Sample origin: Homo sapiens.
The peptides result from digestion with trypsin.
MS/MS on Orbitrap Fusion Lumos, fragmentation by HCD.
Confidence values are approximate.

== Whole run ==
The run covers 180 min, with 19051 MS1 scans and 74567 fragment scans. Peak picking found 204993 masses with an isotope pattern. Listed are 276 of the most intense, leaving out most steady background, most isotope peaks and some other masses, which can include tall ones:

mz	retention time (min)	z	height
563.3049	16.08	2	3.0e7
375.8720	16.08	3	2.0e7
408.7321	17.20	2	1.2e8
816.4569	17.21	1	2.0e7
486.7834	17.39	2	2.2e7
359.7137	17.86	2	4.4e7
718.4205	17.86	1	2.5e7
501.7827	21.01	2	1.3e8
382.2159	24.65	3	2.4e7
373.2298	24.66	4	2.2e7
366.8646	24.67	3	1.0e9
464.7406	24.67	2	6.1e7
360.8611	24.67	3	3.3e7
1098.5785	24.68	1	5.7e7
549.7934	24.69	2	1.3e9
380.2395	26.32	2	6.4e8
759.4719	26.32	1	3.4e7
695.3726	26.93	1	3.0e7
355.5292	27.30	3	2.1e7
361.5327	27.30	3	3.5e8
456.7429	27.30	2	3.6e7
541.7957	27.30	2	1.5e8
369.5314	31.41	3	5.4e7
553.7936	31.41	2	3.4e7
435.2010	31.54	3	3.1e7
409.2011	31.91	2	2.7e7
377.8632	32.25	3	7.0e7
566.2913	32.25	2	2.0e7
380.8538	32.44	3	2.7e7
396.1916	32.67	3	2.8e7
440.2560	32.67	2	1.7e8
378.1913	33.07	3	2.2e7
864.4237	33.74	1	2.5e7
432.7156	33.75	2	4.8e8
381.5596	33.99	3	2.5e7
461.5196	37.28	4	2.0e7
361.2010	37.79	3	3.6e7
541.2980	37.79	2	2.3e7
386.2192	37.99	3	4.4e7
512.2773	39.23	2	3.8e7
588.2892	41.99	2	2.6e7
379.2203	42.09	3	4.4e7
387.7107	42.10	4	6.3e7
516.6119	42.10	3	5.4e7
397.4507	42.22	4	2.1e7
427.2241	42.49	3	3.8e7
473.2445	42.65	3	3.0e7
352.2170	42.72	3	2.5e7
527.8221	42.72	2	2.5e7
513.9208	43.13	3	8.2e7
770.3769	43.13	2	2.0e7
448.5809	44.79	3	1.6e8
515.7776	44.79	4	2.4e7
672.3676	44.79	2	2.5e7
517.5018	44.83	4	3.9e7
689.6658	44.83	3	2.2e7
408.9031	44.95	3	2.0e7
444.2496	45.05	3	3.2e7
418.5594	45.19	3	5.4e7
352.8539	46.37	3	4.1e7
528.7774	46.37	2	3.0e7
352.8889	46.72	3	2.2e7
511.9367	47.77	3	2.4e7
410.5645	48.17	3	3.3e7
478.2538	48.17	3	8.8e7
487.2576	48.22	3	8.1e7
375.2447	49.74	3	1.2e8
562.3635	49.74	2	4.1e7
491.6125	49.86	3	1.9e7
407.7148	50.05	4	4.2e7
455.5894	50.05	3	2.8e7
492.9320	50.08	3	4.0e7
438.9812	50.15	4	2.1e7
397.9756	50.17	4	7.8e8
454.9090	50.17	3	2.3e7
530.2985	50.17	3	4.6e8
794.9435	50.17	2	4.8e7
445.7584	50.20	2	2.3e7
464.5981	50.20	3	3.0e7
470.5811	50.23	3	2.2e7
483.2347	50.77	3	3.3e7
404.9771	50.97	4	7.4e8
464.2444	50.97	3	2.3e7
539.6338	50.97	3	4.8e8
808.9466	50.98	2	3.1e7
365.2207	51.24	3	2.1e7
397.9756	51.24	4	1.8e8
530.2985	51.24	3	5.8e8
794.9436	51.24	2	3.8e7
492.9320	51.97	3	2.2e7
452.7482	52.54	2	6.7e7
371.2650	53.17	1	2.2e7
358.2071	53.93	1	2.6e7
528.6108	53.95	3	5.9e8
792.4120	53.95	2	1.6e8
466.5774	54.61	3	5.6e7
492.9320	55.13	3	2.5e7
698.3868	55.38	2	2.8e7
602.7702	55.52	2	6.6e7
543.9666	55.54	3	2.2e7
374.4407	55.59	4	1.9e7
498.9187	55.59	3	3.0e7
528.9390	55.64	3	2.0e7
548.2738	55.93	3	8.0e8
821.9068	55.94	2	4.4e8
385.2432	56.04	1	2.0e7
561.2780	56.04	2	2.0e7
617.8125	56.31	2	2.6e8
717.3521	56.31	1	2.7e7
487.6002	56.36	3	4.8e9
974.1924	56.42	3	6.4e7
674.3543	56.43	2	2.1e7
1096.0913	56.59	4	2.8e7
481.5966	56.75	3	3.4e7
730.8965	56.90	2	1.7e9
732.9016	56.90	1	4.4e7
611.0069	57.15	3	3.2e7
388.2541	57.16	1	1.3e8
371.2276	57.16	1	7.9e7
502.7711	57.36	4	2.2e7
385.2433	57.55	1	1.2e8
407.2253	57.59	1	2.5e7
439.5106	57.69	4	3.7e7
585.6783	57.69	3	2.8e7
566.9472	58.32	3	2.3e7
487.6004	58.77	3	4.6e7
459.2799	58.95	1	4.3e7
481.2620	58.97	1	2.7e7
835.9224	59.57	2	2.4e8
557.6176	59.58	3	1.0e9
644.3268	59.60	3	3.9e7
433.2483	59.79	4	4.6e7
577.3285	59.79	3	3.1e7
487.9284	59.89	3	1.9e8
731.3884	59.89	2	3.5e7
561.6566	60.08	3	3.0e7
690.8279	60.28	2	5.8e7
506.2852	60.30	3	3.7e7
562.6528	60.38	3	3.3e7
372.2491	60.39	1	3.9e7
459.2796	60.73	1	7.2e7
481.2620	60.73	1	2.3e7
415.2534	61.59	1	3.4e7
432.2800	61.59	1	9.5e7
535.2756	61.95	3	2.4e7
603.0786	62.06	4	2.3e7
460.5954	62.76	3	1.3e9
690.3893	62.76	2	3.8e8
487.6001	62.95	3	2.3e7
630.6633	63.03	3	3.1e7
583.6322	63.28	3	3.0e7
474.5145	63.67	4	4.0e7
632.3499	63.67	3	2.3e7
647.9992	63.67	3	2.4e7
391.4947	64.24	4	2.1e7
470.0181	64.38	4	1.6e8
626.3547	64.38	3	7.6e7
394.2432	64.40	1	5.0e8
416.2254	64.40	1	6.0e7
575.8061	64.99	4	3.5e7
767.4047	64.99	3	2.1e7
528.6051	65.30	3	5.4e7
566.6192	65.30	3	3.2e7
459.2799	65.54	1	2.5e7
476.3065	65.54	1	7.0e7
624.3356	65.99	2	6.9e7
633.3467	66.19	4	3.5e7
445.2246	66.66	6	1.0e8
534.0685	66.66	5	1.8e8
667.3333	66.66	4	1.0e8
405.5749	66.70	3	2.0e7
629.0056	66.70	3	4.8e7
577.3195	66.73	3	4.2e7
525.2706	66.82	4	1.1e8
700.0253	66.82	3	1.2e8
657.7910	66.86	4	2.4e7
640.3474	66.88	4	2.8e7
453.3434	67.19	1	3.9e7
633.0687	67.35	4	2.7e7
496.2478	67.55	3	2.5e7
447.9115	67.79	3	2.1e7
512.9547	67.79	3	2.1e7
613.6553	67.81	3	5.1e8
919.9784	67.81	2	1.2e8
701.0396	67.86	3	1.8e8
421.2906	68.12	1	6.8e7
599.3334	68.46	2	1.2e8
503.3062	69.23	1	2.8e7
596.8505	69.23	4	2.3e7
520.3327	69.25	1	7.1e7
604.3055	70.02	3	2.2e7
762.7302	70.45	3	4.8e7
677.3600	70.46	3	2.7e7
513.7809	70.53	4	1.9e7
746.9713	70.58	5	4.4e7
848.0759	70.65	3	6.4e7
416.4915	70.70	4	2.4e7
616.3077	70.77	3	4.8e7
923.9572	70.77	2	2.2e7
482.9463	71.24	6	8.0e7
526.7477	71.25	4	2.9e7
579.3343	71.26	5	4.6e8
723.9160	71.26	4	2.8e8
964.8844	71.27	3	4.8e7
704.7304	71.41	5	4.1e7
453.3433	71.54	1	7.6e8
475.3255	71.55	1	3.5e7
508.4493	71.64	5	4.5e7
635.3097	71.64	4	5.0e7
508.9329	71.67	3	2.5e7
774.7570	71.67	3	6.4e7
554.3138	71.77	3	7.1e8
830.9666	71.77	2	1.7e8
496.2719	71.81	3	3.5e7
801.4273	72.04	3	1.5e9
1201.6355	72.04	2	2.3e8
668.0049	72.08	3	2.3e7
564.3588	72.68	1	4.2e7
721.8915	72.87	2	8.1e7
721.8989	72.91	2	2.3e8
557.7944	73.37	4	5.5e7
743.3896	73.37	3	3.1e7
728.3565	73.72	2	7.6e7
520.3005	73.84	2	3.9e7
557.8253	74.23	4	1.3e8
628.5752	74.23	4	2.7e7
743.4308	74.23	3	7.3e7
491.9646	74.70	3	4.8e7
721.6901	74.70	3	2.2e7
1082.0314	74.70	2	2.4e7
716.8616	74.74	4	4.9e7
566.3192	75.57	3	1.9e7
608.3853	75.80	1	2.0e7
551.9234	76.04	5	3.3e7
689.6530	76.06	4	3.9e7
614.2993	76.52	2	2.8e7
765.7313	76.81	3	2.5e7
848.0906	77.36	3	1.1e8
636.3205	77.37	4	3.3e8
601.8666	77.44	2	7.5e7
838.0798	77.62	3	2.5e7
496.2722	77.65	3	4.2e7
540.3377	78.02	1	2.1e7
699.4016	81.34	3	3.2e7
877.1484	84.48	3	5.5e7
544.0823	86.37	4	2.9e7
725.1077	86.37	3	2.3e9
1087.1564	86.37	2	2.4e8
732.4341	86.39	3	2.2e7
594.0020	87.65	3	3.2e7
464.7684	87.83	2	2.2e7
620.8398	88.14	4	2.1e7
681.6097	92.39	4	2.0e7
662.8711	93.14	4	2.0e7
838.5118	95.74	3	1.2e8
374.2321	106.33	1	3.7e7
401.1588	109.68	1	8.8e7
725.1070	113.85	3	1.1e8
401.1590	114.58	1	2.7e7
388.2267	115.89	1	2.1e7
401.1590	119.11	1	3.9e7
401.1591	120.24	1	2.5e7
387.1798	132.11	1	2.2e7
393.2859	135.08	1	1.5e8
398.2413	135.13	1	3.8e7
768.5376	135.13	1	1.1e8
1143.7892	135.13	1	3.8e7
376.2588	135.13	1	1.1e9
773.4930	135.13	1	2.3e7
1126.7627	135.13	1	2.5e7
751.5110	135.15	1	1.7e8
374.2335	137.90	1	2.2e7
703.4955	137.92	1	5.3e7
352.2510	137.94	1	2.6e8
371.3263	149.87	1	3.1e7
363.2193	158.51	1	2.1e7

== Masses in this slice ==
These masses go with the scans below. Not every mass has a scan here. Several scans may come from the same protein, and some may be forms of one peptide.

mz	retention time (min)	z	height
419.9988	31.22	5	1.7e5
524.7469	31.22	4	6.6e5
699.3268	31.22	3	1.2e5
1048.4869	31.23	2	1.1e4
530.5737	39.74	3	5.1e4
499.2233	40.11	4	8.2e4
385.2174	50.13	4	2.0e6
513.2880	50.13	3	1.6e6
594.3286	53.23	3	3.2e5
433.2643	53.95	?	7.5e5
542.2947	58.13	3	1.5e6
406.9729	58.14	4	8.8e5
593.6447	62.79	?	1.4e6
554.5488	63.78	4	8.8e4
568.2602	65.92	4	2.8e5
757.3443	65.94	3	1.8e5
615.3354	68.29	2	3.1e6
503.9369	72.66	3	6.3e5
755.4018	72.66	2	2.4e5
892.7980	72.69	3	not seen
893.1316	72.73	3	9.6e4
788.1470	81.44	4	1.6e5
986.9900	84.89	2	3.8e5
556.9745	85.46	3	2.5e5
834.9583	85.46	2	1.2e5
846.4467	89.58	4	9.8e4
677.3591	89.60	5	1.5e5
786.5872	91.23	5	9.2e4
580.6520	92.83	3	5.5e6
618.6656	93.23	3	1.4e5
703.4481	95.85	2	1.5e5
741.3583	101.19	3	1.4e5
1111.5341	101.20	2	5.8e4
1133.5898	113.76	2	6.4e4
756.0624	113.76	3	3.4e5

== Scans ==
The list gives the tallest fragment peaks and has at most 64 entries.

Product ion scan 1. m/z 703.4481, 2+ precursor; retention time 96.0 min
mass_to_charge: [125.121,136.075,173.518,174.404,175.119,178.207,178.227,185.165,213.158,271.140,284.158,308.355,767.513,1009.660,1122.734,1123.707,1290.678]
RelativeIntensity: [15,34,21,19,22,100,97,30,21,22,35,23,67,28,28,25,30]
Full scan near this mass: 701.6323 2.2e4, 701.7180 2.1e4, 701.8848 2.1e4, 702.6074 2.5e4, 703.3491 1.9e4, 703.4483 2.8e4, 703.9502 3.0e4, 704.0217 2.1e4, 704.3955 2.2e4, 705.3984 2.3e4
Peak labels: y1 175.119, y7 767.513, y8 1009.660, y9 1122.734, b3 284.158
Leading candidate: [Acetyl]-AAVLK[GG]PVLLGLR
Confidence: fairly high, 90%
Source protein: Programmed cell death protein 2-like (PDCD2L, Q9BRP1)

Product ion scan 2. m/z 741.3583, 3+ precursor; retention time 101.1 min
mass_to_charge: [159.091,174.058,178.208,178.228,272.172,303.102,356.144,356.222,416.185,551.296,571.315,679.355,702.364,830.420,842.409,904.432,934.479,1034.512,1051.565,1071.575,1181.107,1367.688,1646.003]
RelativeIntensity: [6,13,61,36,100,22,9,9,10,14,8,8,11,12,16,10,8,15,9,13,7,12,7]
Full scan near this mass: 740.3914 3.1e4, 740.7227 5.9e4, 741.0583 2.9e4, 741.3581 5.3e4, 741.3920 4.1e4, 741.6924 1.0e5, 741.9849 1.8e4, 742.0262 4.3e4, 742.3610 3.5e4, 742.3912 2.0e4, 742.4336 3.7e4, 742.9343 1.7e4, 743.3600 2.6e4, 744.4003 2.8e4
Peak labels: y2 272.172, y5 571.315, y6 702.364, y7 830.420, y9 1034.512, b1 174.058, b2 303.102, b3 416.185
Leading candidate: [Acetyl]-MELSESVQK[GG]GFQMLADPR
Confidence: fairly high, 90%
Source protein: COMM domain-containing protein 3 (COMMD3, Q9UBI1)

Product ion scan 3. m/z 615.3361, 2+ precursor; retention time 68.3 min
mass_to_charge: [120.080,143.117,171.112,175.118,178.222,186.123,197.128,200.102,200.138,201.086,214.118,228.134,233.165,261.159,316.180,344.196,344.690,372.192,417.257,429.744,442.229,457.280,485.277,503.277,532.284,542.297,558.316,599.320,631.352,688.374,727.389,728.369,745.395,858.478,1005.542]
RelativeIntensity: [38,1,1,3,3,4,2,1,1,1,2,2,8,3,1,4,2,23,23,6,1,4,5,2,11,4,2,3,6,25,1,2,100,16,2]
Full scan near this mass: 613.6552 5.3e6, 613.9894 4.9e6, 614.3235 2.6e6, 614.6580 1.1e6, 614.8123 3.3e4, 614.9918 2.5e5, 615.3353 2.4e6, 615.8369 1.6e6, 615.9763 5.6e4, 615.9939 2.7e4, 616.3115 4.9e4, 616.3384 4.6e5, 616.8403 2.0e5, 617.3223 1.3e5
Peak labels: y1 175.118, y2 417.257, y3 532.284, y4 631.352, y5 688.374, y5(2+) 344.690, y6 745.395, y7 858.478, y7(2+) 429.744, y8 1005.542, y8(2+) 503.277, b3 372.192, b4 485.277, b5 542.297, b6 599.320, y6-H2O 727.389, y6-NH3 728.369, a2 197.128, a3 344.196, a4 457.280, int LG-CO 143.117, int LG 171.112, int GGV 214.118, int LGG 228.134, int IF-CO 233.165, int IF 261.159, F immonium 120.080
Leading candidate: [Gln->pyro-Glu]-QIFLGGVDK[GG]R
Confidence: high, 99%
Source protein: ADP/ATP translocase 2 (SLC25A5, P05141)

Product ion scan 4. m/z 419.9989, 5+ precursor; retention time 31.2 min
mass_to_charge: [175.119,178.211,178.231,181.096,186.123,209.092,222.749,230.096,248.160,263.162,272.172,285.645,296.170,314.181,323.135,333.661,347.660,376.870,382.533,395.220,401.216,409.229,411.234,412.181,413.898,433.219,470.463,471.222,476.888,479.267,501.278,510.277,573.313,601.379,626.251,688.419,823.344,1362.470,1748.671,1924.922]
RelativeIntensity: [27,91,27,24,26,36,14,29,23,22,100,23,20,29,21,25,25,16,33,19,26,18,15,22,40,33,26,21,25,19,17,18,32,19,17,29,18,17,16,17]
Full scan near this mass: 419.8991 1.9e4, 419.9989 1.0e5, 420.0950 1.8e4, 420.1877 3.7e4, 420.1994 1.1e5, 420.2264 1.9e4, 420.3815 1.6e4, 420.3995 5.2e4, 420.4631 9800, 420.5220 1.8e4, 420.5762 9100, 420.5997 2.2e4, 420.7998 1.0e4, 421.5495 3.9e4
Peak labels: y2 248.160, y11(3+) 476.888, b2 186.123, b3 314.181, b4 411.234, b3-H2O 296.170
Leading candidate: GKQPPC[Carbamidomethyl]PK[GG]C[Carbamidomethyl]GHETQETK
Confidence: fairly high, 85%
Alternative assignments: anything else, very low, 15%
Source protein: Zinc finger protein 330 (ZNF330, Q9Y3S2)

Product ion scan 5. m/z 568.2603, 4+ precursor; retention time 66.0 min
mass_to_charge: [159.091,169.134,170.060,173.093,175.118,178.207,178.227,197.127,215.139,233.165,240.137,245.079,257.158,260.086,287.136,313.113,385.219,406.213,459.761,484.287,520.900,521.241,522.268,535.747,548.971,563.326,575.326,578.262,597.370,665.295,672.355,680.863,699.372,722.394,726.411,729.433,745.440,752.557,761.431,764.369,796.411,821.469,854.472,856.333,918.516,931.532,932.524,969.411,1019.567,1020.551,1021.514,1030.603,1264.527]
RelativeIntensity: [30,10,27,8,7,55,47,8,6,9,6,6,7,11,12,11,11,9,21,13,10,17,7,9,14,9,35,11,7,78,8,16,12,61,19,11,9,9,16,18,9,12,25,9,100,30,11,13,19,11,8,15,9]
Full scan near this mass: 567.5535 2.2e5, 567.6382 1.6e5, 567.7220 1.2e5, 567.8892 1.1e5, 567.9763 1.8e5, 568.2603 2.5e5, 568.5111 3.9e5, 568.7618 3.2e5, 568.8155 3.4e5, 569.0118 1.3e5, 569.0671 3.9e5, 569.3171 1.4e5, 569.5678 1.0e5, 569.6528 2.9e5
Peak labels: y3 406.213, y4 521.241, y5 578.262, y6 665.295, y7 764.369, b10 1264.527, W immonium 159.091
Leading candidate: WAEYHADIYDK[GG]VSGDMQK
Confidence: fairly high, 90%
Source protein: 14 kDa phosphohistidine phosphatase (PHPT1, Q9NRX4)

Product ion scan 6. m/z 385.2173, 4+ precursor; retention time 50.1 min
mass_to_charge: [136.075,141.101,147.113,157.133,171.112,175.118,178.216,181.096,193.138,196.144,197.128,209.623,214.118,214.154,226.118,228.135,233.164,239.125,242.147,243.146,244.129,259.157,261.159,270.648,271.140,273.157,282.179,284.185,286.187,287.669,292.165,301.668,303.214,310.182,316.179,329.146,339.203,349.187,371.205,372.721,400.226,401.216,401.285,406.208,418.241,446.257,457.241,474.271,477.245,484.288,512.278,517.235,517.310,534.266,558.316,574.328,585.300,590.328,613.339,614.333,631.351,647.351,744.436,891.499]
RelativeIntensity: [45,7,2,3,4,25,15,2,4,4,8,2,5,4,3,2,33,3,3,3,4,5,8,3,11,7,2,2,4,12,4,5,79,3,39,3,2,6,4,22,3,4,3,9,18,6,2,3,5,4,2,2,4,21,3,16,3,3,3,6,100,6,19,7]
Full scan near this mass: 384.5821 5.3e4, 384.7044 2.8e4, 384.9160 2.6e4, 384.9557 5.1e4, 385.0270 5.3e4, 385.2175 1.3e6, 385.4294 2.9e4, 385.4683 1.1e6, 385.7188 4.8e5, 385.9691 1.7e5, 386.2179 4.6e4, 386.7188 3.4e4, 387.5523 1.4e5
Peak labels: y1 175.118, y2 303.214, y3 418.241, y3(2+) 209.623, y4 517.310, y4(2+) 259.157, y5 574.328, y5(2+) 287.669, y6 631.351, y6(2+) 316.179, y7 744.436, y7(2+) 372.721, y8 891.499, y8(2+) 446.257, b2 406.208, b3 534.266, b4 647.351, y2-NH3 286.187, y3-H2O 400.226, y3-NH3 401.216, y6-H2O 613.339, y10-NH3(2+) 558.316, b3-NH3 517.235, int LG 171.112, int GGV 214.118, int QI-CO 214.154, int LGG 228.135, int IF-CO 233.164, int QI 242.147, int DK 244.129, int IF 261.159, int GGVD 329.146, int K[GG]Q 371.205, int K[GG]QI 484.288, Y immonium 136.075
Leading candidate: YK[GG]QIFLGGVDKR
Confidence: high, 99%
Source protein: ADP/ATP translocase 2 (SLC25A5, P05141)

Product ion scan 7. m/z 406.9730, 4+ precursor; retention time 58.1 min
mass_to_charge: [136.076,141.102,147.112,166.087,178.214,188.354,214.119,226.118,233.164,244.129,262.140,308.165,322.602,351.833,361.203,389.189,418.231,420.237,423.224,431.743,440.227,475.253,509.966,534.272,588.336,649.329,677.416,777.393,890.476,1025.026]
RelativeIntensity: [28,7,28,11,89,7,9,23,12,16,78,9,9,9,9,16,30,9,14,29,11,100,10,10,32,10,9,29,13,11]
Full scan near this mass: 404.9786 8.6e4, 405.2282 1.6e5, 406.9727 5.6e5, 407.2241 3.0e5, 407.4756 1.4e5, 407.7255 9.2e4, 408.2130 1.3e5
Peak labels: y1 147.112, y2 262.140, y3 361.203, y4 418.231, y5 475.253, y6 588.336, b2 244.129, b4 649.329, b5 777.393, b6 890.476, b2-H2O 226.118, b3-H2O 389.189, int GGV 214.119, Y immonium 136.076
Leading candidate: DKYK[GG]QIFLGGVDK
Confidence: medium, 80%
Alternative assignments: DK[GG]YKQIFLGGVDK, very low, 15%
Source protein: ADP/ATP translocase 2 (SLC25A5, P05141) (or a close relative)

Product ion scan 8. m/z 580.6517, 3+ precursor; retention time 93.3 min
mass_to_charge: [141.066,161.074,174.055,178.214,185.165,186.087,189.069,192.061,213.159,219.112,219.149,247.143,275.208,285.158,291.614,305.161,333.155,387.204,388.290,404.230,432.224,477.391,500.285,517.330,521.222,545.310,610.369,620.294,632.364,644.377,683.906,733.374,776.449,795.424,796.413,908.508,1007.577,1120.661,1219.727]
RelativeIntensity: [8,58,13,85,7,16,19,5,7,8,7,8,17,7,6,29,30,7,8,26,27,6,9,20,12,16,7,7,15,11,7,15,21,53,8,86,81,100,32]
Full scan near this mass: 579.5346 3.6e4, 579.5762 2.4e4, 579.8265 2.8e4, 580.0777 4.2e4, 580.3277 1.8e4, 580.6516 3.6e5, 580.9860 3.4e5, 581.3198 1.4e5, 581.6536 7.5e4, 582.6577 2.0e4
Peak labels: y2 275.208, y3 388.290, y4 517.330, y5 632.364, y6 795.424, y7 908.508, y8 1007.577, y9 1120.661, y10 1219.727, y10(2+) 610.369, y11(2+) 683.906, y14(2+) 776.449, b2 189.069, b6 521.222, b7 620.294, b8 733.374, a2 161.074, int VL-CO 185.165, int GGA 186.087, int VL 213.159, int AF 219.112, int FV-CO 219.149, int FV 247.143, int GGAF 333.155
Leading candidate: GMGGAFVLVLYDEIKK
Confidence: low, 50%
Alternative assignments: GMGGAFVLVLYDELKK, low, 50%
Source protein: ADP/ATP translocase 2 (SLC25A5, P05141) (or a close relative)

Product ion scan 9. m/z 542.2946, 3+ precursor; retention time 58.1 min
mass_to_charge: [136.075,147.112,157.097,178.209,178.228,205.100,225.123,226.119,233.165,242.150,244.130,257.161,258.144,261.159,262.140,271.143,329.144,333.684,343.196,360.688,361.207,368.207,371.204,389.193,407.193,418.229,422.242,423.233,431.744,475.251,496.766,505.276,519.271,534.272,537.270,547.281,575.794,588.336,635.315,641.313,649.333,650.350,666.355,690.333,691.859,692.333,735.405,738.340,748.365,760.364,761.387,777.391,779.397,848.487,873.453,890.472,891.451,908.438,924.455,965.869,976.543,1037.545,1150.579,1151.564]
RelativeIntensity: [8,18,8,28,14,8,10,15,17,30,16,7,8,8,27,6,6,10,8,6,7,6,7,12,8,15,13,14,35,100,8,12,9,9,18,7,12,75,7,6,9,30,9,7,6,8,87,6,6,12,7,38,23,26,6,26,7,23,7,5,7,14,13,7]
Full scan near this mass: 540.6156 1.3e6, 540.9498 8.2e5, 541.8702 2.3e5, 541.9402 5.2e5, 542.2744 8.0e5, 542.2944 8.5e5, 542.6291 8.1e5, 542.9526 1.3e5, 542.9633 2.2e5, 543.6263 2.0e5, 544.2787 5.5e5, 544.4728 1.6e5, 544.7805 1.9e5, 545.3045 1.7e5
Peak labels: y1 147.112, y2 262.140, y3 361.207, y4 418.229, y5 475.251, y6 588.336, y7 735.405, y7(2+) 368.207, y8 848.487, y9 976.543, b2 244.130, b3 407.193, b4 649.333, b5 777.391, b5(2+) 389.193, b6 890.472, b7 1037.545, b7(2+) 519.271, y3-H2O 343.196, b2-H2O 226.119, b5-NH3 760.364, b6-NH3 873.453, int GV 157.097, int IF-CO 233.165, int QI 242.150, int IF 261.159, int GGVD 329.144, int K[GG]Q 371.204, Y immonium 136.075
Leading candidate: DKYK[GG]QIFLGGVDK
Confidence: high, 98%
Source protein: ADP/ATP translocase 2 (SLC25A5, P05141) (or a close relative)

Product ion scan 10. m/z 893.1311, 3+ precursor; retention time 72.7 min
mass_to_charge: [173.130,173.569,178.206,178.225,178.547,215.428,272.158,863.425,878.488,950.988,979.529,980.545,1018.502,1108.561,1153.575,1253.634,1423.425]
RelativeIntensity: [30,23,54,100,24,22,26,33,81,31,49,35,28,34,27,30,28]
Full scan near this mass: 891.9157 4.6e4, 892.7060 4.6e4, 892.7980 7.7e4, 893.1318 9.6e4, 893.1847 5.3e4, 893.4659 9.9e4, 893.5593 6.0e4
Peak labels: y7 878.488, y8 979.529, y9 1108.561, y18(2+) 1153.575, y20(2+) 1253.634, b3 272.158
Leading candidate: AVTVYDKPASFFK[GG]ETPLDLQHR picked at isotope +1
Confidence: medium, 70%
Alternative assignments: AVTVYDK[GG]PASFFKETPLDLQHR picked at isotope +1, very low, 20%
Source protein: Chitobiosyldiphosphodolichol beta-mannosyltransferase (ALG1, Q9BT22)

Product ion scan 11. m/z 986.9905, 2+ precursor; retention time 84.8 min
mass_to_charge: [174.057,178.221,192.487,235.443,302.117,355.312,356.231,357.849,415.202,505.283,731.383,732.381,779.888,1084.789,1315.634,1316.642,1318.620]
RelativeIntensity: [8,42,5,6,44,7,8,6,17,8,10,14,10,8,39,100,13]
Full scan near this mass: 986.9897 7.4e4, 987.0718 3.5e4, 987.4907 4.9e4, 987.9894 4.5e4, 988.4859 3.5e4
Peak labels: y10 1316.642, y12(2+) 779.888, b1 174.057, b2 302.117, b3 415.202
Leading candidate: [Acetyl]-MQIELSTC[Carbamidomethyl]FFLC[Carbamidomethyl]LLR
Confidence: low, 55%
Alternative assignments: anything else, low, 45%
Source protein: Coagulation factor VIII (F8, P00451), if the peptide is right

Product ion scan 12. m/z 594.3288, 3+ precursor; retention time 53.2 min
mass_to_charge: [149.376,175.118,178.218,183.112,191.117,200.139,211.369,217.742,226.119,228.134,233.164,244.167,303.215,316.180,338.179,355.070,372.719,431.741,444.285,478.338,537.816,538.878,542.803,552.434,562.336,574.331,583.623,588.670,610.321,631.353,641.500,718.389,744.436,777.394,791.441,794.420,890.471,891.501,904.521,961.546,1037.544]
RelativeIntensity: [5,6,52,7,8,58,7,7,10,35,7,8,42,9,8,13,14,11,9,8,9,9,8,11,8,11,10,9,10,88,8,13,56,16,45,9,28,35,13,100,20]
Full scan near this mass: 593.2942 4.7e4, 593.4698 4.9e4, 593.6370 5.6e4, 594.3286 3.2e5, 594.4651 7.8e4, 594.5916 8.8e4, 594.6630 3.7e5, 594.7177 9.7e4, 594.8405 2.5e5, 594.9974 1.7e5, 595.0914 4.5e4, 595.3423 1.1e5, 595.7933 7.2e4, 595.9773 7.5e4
Compared with scan 9, this peptide measures about 156.10 Da heavier. The peaks in common include that scan's b5, b6 and b7. Moved by the same mass: scan 9's y1 to 303.215 (y2 here), y4 to 574.331 (y5 here), y5 to 631.353 (y6 here), y6 to 744.436 (y7 here), y7 to 891.501 (y8 here).
Peak labels: y1 175.118, y2 303.215, y5 574.331, y6 631.353, y6(2+) 316.180, y7 744.436, y7(2+) 372.719, y8 891.501, b5 777.394, b6 890.471, b7 1037.544, int LGG 228.134
Leading candidate: DK[GG]YKQIFLGGVDKR
Confidence: low, 55%
Alternative assignments: DKYK[GG]QIFLGGVDKR, low, 45%
Source protein: ADP/ATP translocase 2 (SLC25A5, P05141)

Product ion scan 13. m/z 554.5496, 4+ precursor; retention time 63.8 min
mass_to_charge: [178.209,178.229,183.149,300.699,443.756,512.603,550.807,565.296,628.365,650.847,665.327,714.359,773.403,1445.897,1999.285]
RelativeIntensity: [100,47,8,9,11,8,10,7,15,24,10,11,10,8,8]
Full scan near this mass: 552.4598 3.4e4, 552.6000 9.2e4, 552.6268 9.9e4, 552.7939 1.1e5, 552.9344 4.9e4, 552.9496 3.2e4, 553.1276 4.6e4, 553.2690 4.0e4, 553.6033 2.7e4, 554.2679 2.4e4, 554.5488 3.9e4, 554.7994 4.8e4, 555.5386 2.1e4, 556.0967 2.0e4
Peak labels: y8(2+) 443.756, y10(2+) 550.807, y12(2+) 650.847, b11(2+) 665.327
Leading candidate: YGK[GG]LEPLAEVDLRPQSSAK
Confidence: low, 60%
Alternative assignments: anything else, low, 40%
Source protein: Tubulin-specific chaperone cofactor E-like protein (TBCEL, Q5QJ74), if the peptide is right

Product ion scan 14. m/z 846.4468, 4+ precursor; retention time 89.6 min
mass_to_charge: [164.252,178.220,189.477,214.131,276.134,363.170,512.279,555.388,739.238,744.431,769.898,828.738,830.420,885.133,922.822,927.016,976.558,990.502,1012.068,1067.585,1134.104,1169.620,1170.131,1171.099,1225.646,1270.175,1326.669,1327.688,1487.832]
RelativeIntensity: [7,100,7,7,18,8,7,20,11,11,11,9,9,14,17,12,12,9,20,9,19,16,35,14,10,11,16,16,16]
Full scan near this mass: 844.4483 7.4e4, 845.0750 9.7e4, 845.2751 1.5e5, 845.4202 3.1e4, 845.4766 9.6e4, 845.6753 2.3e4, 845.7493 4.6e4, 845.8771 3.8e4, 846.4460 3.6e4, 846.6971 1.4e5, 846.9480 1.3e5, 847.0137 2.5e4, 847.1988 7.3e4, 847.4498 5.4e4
Peak labels: y5 555.388, y12(2+) 744.431, y15(2+) 927.016, y16(2+) 976.558, y17(2+) 1012.068, y19(2+) 1134.104, y20(2+) 1169.620, y18-H2O(2+) 1067.585, y20(2+) M+1 1170.131
Leading candidate: AAFQSLLDAQADEAVLDHPDLK[GG]HIDPVVLK
Confidence: fairly high, 90%
Source protein: COMM domain-containing protein 3 (COMMD3, Q9UBI1)

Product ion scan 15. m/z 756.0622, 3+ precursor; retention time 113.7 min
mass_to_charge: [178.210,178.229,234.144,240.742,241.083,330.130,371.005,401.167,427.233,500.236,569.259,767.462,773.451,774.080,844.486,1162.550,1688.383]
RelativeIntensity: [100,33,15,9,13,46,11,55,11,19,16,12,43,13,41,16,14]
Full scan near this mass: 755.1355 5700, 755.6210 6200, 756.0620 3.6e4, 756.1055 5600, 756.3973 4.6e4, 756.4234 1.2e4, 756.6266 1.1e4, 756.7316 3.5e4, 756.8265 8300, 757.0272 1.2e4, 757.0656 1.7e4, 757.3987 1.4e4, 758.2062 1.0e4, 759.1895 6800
Peak labels: y2 234.144, y9 773.451, y10 844.486, b3 330.130, b4 401.167, b5 500.236, b2-H2O 241.083, b6-H2O 569.259
Leading candidate: [Acetyl]-TDAAVSFAK[GG]DFLAGGVAAAISK
Confidence: fairly high, 90%
Source protein: ADP/ATP translocase 2 (SLC25A5, P05141)

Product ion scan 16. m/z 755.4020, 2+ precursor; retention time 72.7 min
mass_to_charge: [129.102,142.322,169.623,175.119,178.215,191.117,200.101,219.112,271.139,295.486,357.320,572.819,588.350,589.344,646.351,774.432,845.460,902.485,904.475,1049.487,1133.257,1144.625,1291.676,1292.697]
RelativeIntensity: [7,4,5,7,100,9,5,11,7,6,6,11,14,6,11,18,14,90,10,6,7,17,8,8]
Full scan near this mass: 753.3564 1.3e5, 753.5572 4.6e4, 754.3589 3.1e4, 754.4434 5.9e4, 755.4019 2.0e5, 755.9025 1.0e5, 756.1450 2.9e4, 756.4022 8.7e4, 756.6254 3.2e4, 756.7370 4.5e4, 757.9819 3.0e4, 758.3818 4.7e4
Peak labels: y1 175.119, y5 588.350, y6 774.432, y7 845.460, y8 902.485, y9 1144.625, y9(2+) 572.819, y10 1291.676, y10(2+) 646.351, b2 219.112, a2 191.117
Leading candidate: AFFK[GG]GAWSNVLR
Confidence: high, 99%
Source protein: ADP/ATP translocase 2 (SLC25A5, P05141) (or a close relative)

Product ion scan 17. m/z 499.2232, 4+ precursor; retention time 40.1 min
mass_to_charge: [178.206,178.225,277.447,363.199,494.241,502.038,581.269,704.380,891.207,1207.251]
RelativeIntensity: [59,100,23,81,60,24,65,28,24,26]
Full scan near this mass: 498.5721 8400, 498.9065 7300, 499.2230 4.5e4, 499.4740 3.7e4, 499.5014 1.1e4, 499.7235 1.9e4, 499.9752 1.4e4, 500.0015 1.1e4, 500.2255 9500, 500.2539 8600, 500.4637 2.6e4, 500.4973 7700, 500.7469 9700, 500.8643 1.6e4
Peak labels: y3 363.199, y4 494.241, y5 581.269
Leading candidate: C[Carbamidomethyl]GHETQETK[GG]DLSMSTR
Confidence: low, 60%
Alternative assignments: anything else, low, 40%
Source protein: Zinc finger protein 330 (ZNF330, Q9Y3S2), if the peptide is right

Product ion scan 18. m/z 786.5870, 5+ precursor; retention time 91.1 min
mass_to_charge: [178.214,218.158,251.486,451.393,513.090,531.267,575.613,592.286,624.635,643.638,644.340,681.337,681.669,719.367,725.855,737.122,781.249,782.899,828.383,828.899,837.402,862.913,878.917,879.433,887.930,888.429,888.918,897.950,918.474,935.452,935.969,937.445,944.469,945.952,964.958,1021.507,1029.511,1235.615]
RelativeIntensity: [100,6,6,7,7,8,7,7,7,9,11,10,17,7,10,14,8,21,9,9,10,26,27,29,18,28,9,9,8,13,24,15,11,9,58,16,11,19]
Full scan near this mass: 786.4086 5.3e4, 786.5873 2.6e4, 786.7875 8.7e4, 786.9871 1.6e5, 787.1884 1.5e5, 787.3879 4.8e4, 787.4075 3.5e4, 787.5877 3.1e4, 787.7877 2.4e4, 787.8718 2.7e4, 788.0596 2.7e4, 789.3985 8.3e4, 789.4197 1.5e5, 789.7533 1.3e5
Peak labels: y4 531.267, y10 1235.615, y13(2+) 782.899, y14(2+) 862.913, y14(3+) 575.613, y15(3+) 624.635, y16(2+) 964.958, y16(3+) 643.638, y17(2+) 1021.507, y17(3+) 681.337, b8 944.469, b15(2+) 837.402, b16(2+) 887.930, b16(3+) 592.286, b19(2+) 1029.511, b15-NH3(2+) 828.899, b16-H2O(2+) 878.917, y17(3+) M+1 681.669, b16(2+) M+1 888.429
Leading candidate: MQYHALSLAMHGFSVTLLGFC[Carbamidomethyl]NSKPHDELLQNNR
Confidence: fairly high, 90%
Source protein: Chitobiosyldiphosphodolichol beta-mannosyltransferase (ALG1, Q9BT22)

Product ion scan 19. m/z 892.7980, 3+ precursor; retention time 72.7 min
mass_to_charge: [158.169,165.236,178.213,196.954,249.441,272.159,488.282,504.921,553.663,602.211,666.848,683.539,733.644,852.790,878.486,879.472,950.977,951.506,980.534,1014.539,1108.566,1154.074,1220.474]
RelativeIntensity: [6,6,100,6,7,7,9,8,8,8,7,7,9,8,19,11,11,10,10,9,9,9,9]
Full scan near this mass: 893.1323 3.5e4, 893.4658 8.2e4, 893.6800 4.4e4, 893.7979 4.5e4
Peak labels: y7 878.486, y9 1108.566, y16(2+) 1014.539, b3 272.159
Leading candidate: AVTVYDK[GG]PASFFKETPLDLQHR
Confidence: very low, 30%
Alternative assignments: AVTVYDKPASFFK[GG]ETPLDLQHR, very low, 30%; anything else, low, 40%
Source protein: Chitobiosyldiphosphodolichol beta-mannosyltransferase (ALG1, Q9BT22), if the peptide is right

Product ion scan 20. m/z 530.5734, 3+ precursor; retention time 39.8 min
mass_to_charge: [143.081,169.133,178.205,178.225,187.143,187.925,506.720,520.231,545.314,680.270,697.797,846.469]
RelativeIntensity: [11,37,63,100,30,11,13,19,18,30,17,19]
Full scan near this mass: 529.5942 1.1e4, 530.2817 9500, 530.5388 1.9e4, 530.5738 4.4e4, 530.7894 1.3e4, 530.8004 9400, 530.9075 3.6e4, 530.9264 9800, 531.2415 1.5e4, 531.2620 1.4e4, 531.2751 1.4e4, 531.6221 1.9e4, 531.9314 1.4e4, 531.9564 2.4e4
Peak labels: y5 520.231, y6 680.270, a2 169.133
Leading candidate: PVWGGGNK[GG]C[Carbamidomethyl]GAC[Carbamidomethyl]GR
Confidence: low, 60%
Alternative assignments: anything else, low, 40%
Source protein: Cysteine and glycine-rich protein 2 (CSRP2, Q16527), if the peptide is right

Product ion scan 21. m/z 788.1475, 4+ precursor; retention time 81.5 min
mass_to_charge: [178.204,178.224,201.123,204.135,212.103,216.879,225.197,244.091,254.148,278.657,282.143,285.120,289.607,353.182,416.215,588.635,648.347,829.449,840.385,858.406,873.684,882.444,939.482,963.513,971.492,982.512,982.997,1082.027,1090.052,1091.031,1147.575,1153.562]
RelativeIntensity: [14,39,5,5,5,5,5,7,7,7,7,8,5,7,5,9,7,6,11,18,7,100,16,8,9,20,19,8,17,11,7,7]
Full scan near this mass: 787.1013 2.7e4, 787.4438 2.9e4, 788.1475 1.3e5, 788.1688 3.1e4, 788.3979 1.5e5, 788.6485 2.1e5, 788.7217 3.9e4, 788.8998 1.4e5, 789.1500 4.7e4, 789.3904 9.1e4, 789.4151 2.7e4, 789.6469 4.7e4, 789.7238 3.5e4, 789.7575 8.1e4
Peak labels: y14(2+) 882.444, y14(3+) 588.635, y16(2+) 982.512, y18(2+) 1090.052, b8 858.406, b9 971.492, b3-H2O 282.143, b4-H2O 353.182, int LS 201.123, int PN 212.103, int LSQS 416.215
Leading candidate: EGIAMDQLLSQSLPNDGDEKYEK[GG]TIIK
Confidence: very low, 35%
Alternative assignments: EGIAMDQLLSQSLPNDGDEK[GG]YEKTIIK, very low, 20%; anything else, low, 45%
Source protein: Programmed cell death protein 2-like (PDCD2L, Q9BRP1), if the peptide is right

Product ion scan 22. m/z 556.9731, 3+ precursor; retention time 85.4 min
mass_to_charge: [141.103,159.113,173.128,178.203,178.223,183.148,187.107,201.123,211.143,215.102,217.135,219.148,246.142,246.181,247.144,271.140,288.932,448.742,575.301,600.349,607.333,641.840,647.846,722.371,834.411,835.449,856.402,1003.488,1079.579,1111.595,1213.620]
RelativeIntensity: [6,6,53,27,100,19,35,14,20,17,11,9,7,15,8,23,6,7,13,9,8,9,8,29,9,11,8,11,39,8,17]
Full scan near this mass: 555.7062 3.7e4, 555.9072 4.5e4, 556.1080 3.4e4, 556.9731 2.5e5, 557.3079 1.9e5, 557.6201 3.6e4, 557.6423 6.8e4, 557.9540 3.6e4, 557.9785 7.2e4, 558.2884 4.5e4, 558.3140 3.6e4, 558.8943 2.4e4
Peak labels: y2 246.181, y5 575.301, y6 722.371, y7 835.449, y9 1079.579, b2 201.123, a2 173.128, int IFK[GG]P 600.349
Leading candidate: SIFK[GG]PFIFVDDVK
Confidence: high, 99%
Source protein: Secernin-1 (SCRN1, Q12765)

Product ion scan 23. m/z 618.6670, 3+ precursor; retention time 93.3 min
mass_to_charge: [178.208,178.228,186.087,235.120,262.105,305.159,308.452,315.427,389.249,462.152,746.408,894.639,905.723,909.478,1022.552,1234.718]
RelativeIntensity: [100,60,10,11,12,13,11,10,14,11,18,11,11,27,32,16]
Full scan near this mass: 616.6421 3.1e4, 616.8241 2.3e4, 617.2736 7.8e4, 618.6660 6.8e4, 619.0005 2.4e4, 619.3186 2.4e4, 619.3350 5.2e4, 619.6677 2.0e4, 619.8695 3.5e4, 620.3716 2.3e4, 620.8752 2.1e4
Peak labels: y2 389.249, y5 746.408, y6 909.478, y7 1022.552, y9 1234.718, int GGA 186.087
Leading candidate: GMGGAFVLVLYDEIK[GG]K
Confidence: low, 40%
Alternative assignments: GMGGAFVLVLYDELK[GG]K, low, 40%; anything else, very low, 20%
Source protein: ADP/ATP translocase 2 (SLC25A5, P05141) (or a close relative)

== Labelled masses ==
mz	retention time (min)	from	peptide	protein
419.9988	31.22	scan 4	GKQPPC[Carbamidomethyl]PK[GG]C[Carbamidomethyl]GHETQETK	ZNF330
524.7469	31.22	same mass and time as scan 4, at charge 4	GKQPPC[Carbamidomethyl]PK[GG]C[Carbamidomethyl]GHETQETK	ZNF330
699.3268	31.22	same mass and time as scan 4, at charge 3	GKQPPC[Carbamidomethyl]PK[GG]C[Carbamidomethyl]GHETQETK	ZNF330
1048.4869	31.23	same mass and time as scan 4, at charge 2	GKQPPC[Carbamidomethyl]PK[GG]C[Carbamidomethyl]GHETQETK	ZNF330
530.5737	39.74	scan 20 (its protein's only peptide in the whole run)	PVWGGGNK[GG]C[Carbamidomethyl]GAC[Carbamidomethyl]GR (uncertain)	CSRP2, if the peptide is right (rests on one peptide)
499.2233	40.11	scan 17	C[Carbamidomethyl]GHETQETK[GG]DLSMSTR (uncertain)	ZNF330, if the peptide is right
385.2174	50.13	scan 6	YK[GG]QIFLGGVDKR	SLC25A5
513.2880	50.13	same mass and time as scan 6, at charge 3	YK[GG]QIFLGGVDKR	SLC25A5
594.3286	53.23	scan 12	DK[GG]YKQIFLGGVDKR (site uncertain)	SLC25A5
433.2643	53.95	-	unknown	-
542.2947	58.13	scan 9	DKYK[GG]QIFLGGVDK	SLC25A5 (or a close relative)
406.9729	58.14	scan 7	DKYK[GG]QIFLGGVDK (site uncertain)	SLC25A5 (or a close relative)
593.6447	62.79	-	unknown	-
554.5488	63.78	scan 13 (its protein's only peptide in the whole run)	YGK[GG]LEPLAEVDLRPQSSAK (uncertain)	TBCEL, if the peptide is right (rests on one peptide)
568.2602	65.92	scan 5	WAEYHADIYDK[GG]VSGDMQK	PHPT1
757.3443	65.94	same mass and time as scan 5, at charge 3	WAEYHADIYDK[GG]VSGDMQK	PHPT1
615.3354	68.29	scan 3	[Gln->pyro-Glu]-QIFLGGVDK[GG]R	SLC25A5
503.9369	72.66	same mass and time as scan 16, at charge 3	AFFK[GG]GAWSNVLR	SLC25A5 (or a close relative)
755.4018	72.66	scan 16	AFFK[GG]GAWSNVLR	SLC25A5 (or a close relative)
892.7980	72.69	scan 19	AVTVYDK[GG]PASFFKETPLDLQHR (only a guess)	ALG1, if the peptide is right
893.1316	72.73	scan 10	AVTVYDKPASFFK[GG]ETPLDLQHR picked at isotope +1 (site uncertain)	ALG1
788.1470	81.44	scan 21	EGIAMDQLLSQSLPNDGDEKYEK[GG]TIIK (only a guess)	PDCD2L, if the peptide is right
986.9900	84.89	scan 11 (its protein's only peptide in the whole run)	[Acetyl]-MQIELSTC[Carbamidomethyl]FFLC[Carbamidomethyl]LLR (uncertain)	F8, if the peptide is right (rests on one peptide)
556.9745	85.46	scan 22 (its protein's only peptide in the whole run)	SIFK[GG]PFIFVDDVK	SCRN1 (rests on one peptide)
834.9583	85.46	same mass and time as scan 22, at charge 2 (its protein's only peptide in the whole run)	SIFK[GG]PFIFVDDVK	SCRN1 (rests on one peptide)
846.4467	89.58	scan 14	AAFQSLLDAQADEAVLDHPDLK[GG]HIDPVVLK	COMMD3
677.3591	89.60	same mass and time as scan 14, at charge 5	AAFQSLLDAQADEAVLDHPDLK[GG]HIDPVVLK	COMMD3
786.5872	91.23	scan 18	MQYHALSLAMHGFSVTLLGFC[Carbamidomethyl]NSKPHDELLQNNR	ALG1
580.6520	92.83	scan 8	GMGGAFVLVLYDEIKK (I or L uncertain)	SLC25A5 (or a close relative)
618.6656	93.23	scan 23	GMGGAFVLVLYDEIK[GG]K (I or L uncertain)	SLC25A5 (or a close relative)
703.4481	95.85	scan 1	[Acetyl]-AAVLK[GG]PVLLGLR	PDCD2L
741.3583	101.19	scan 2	[Acetyl]-MELSESVQK[GG]GFQMLADPR	COMMD3
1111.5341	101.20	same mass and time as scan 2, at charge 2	[Acetyl]-MELSESVQK[GG]GFQMLADPR	COMMD3
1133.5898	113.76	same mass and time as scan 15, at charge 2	[Acetyl]-TDAAVSFAK[GG]DFLAGGVAAAISK	SLC25A5
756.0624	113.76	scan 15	[Acetyl]-TDAAVSFAK[GG]DFLAGGVAAAISK	SLC25A5

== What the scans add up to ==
- Scans 2 and 14: 2 peptides of COMM domain-containing protein 3 (COMMD3, Q9UBI1). These scans cover residues 1-18 and 31-60 of its 195 residues.
- Scans 3, 6, 7, 8, 9, 12, 15, 16 and 23: 7 peptides of ADP/ATP translocase 2 (SLC25A5, P05141). These scans cover residues 2-23, 93-106 and 269-296 of its 298 residues. 3 of the peptides could also come from a close relative.
- Scans 10 and 18: 2 peptides of Chitobiosyldiphosphodolichol beta-mannosyltransferase (ALG1, Q9BT22). These scans cover residues 49-82 and 211-232 of its 464 residues. Scan 19 may belong here too.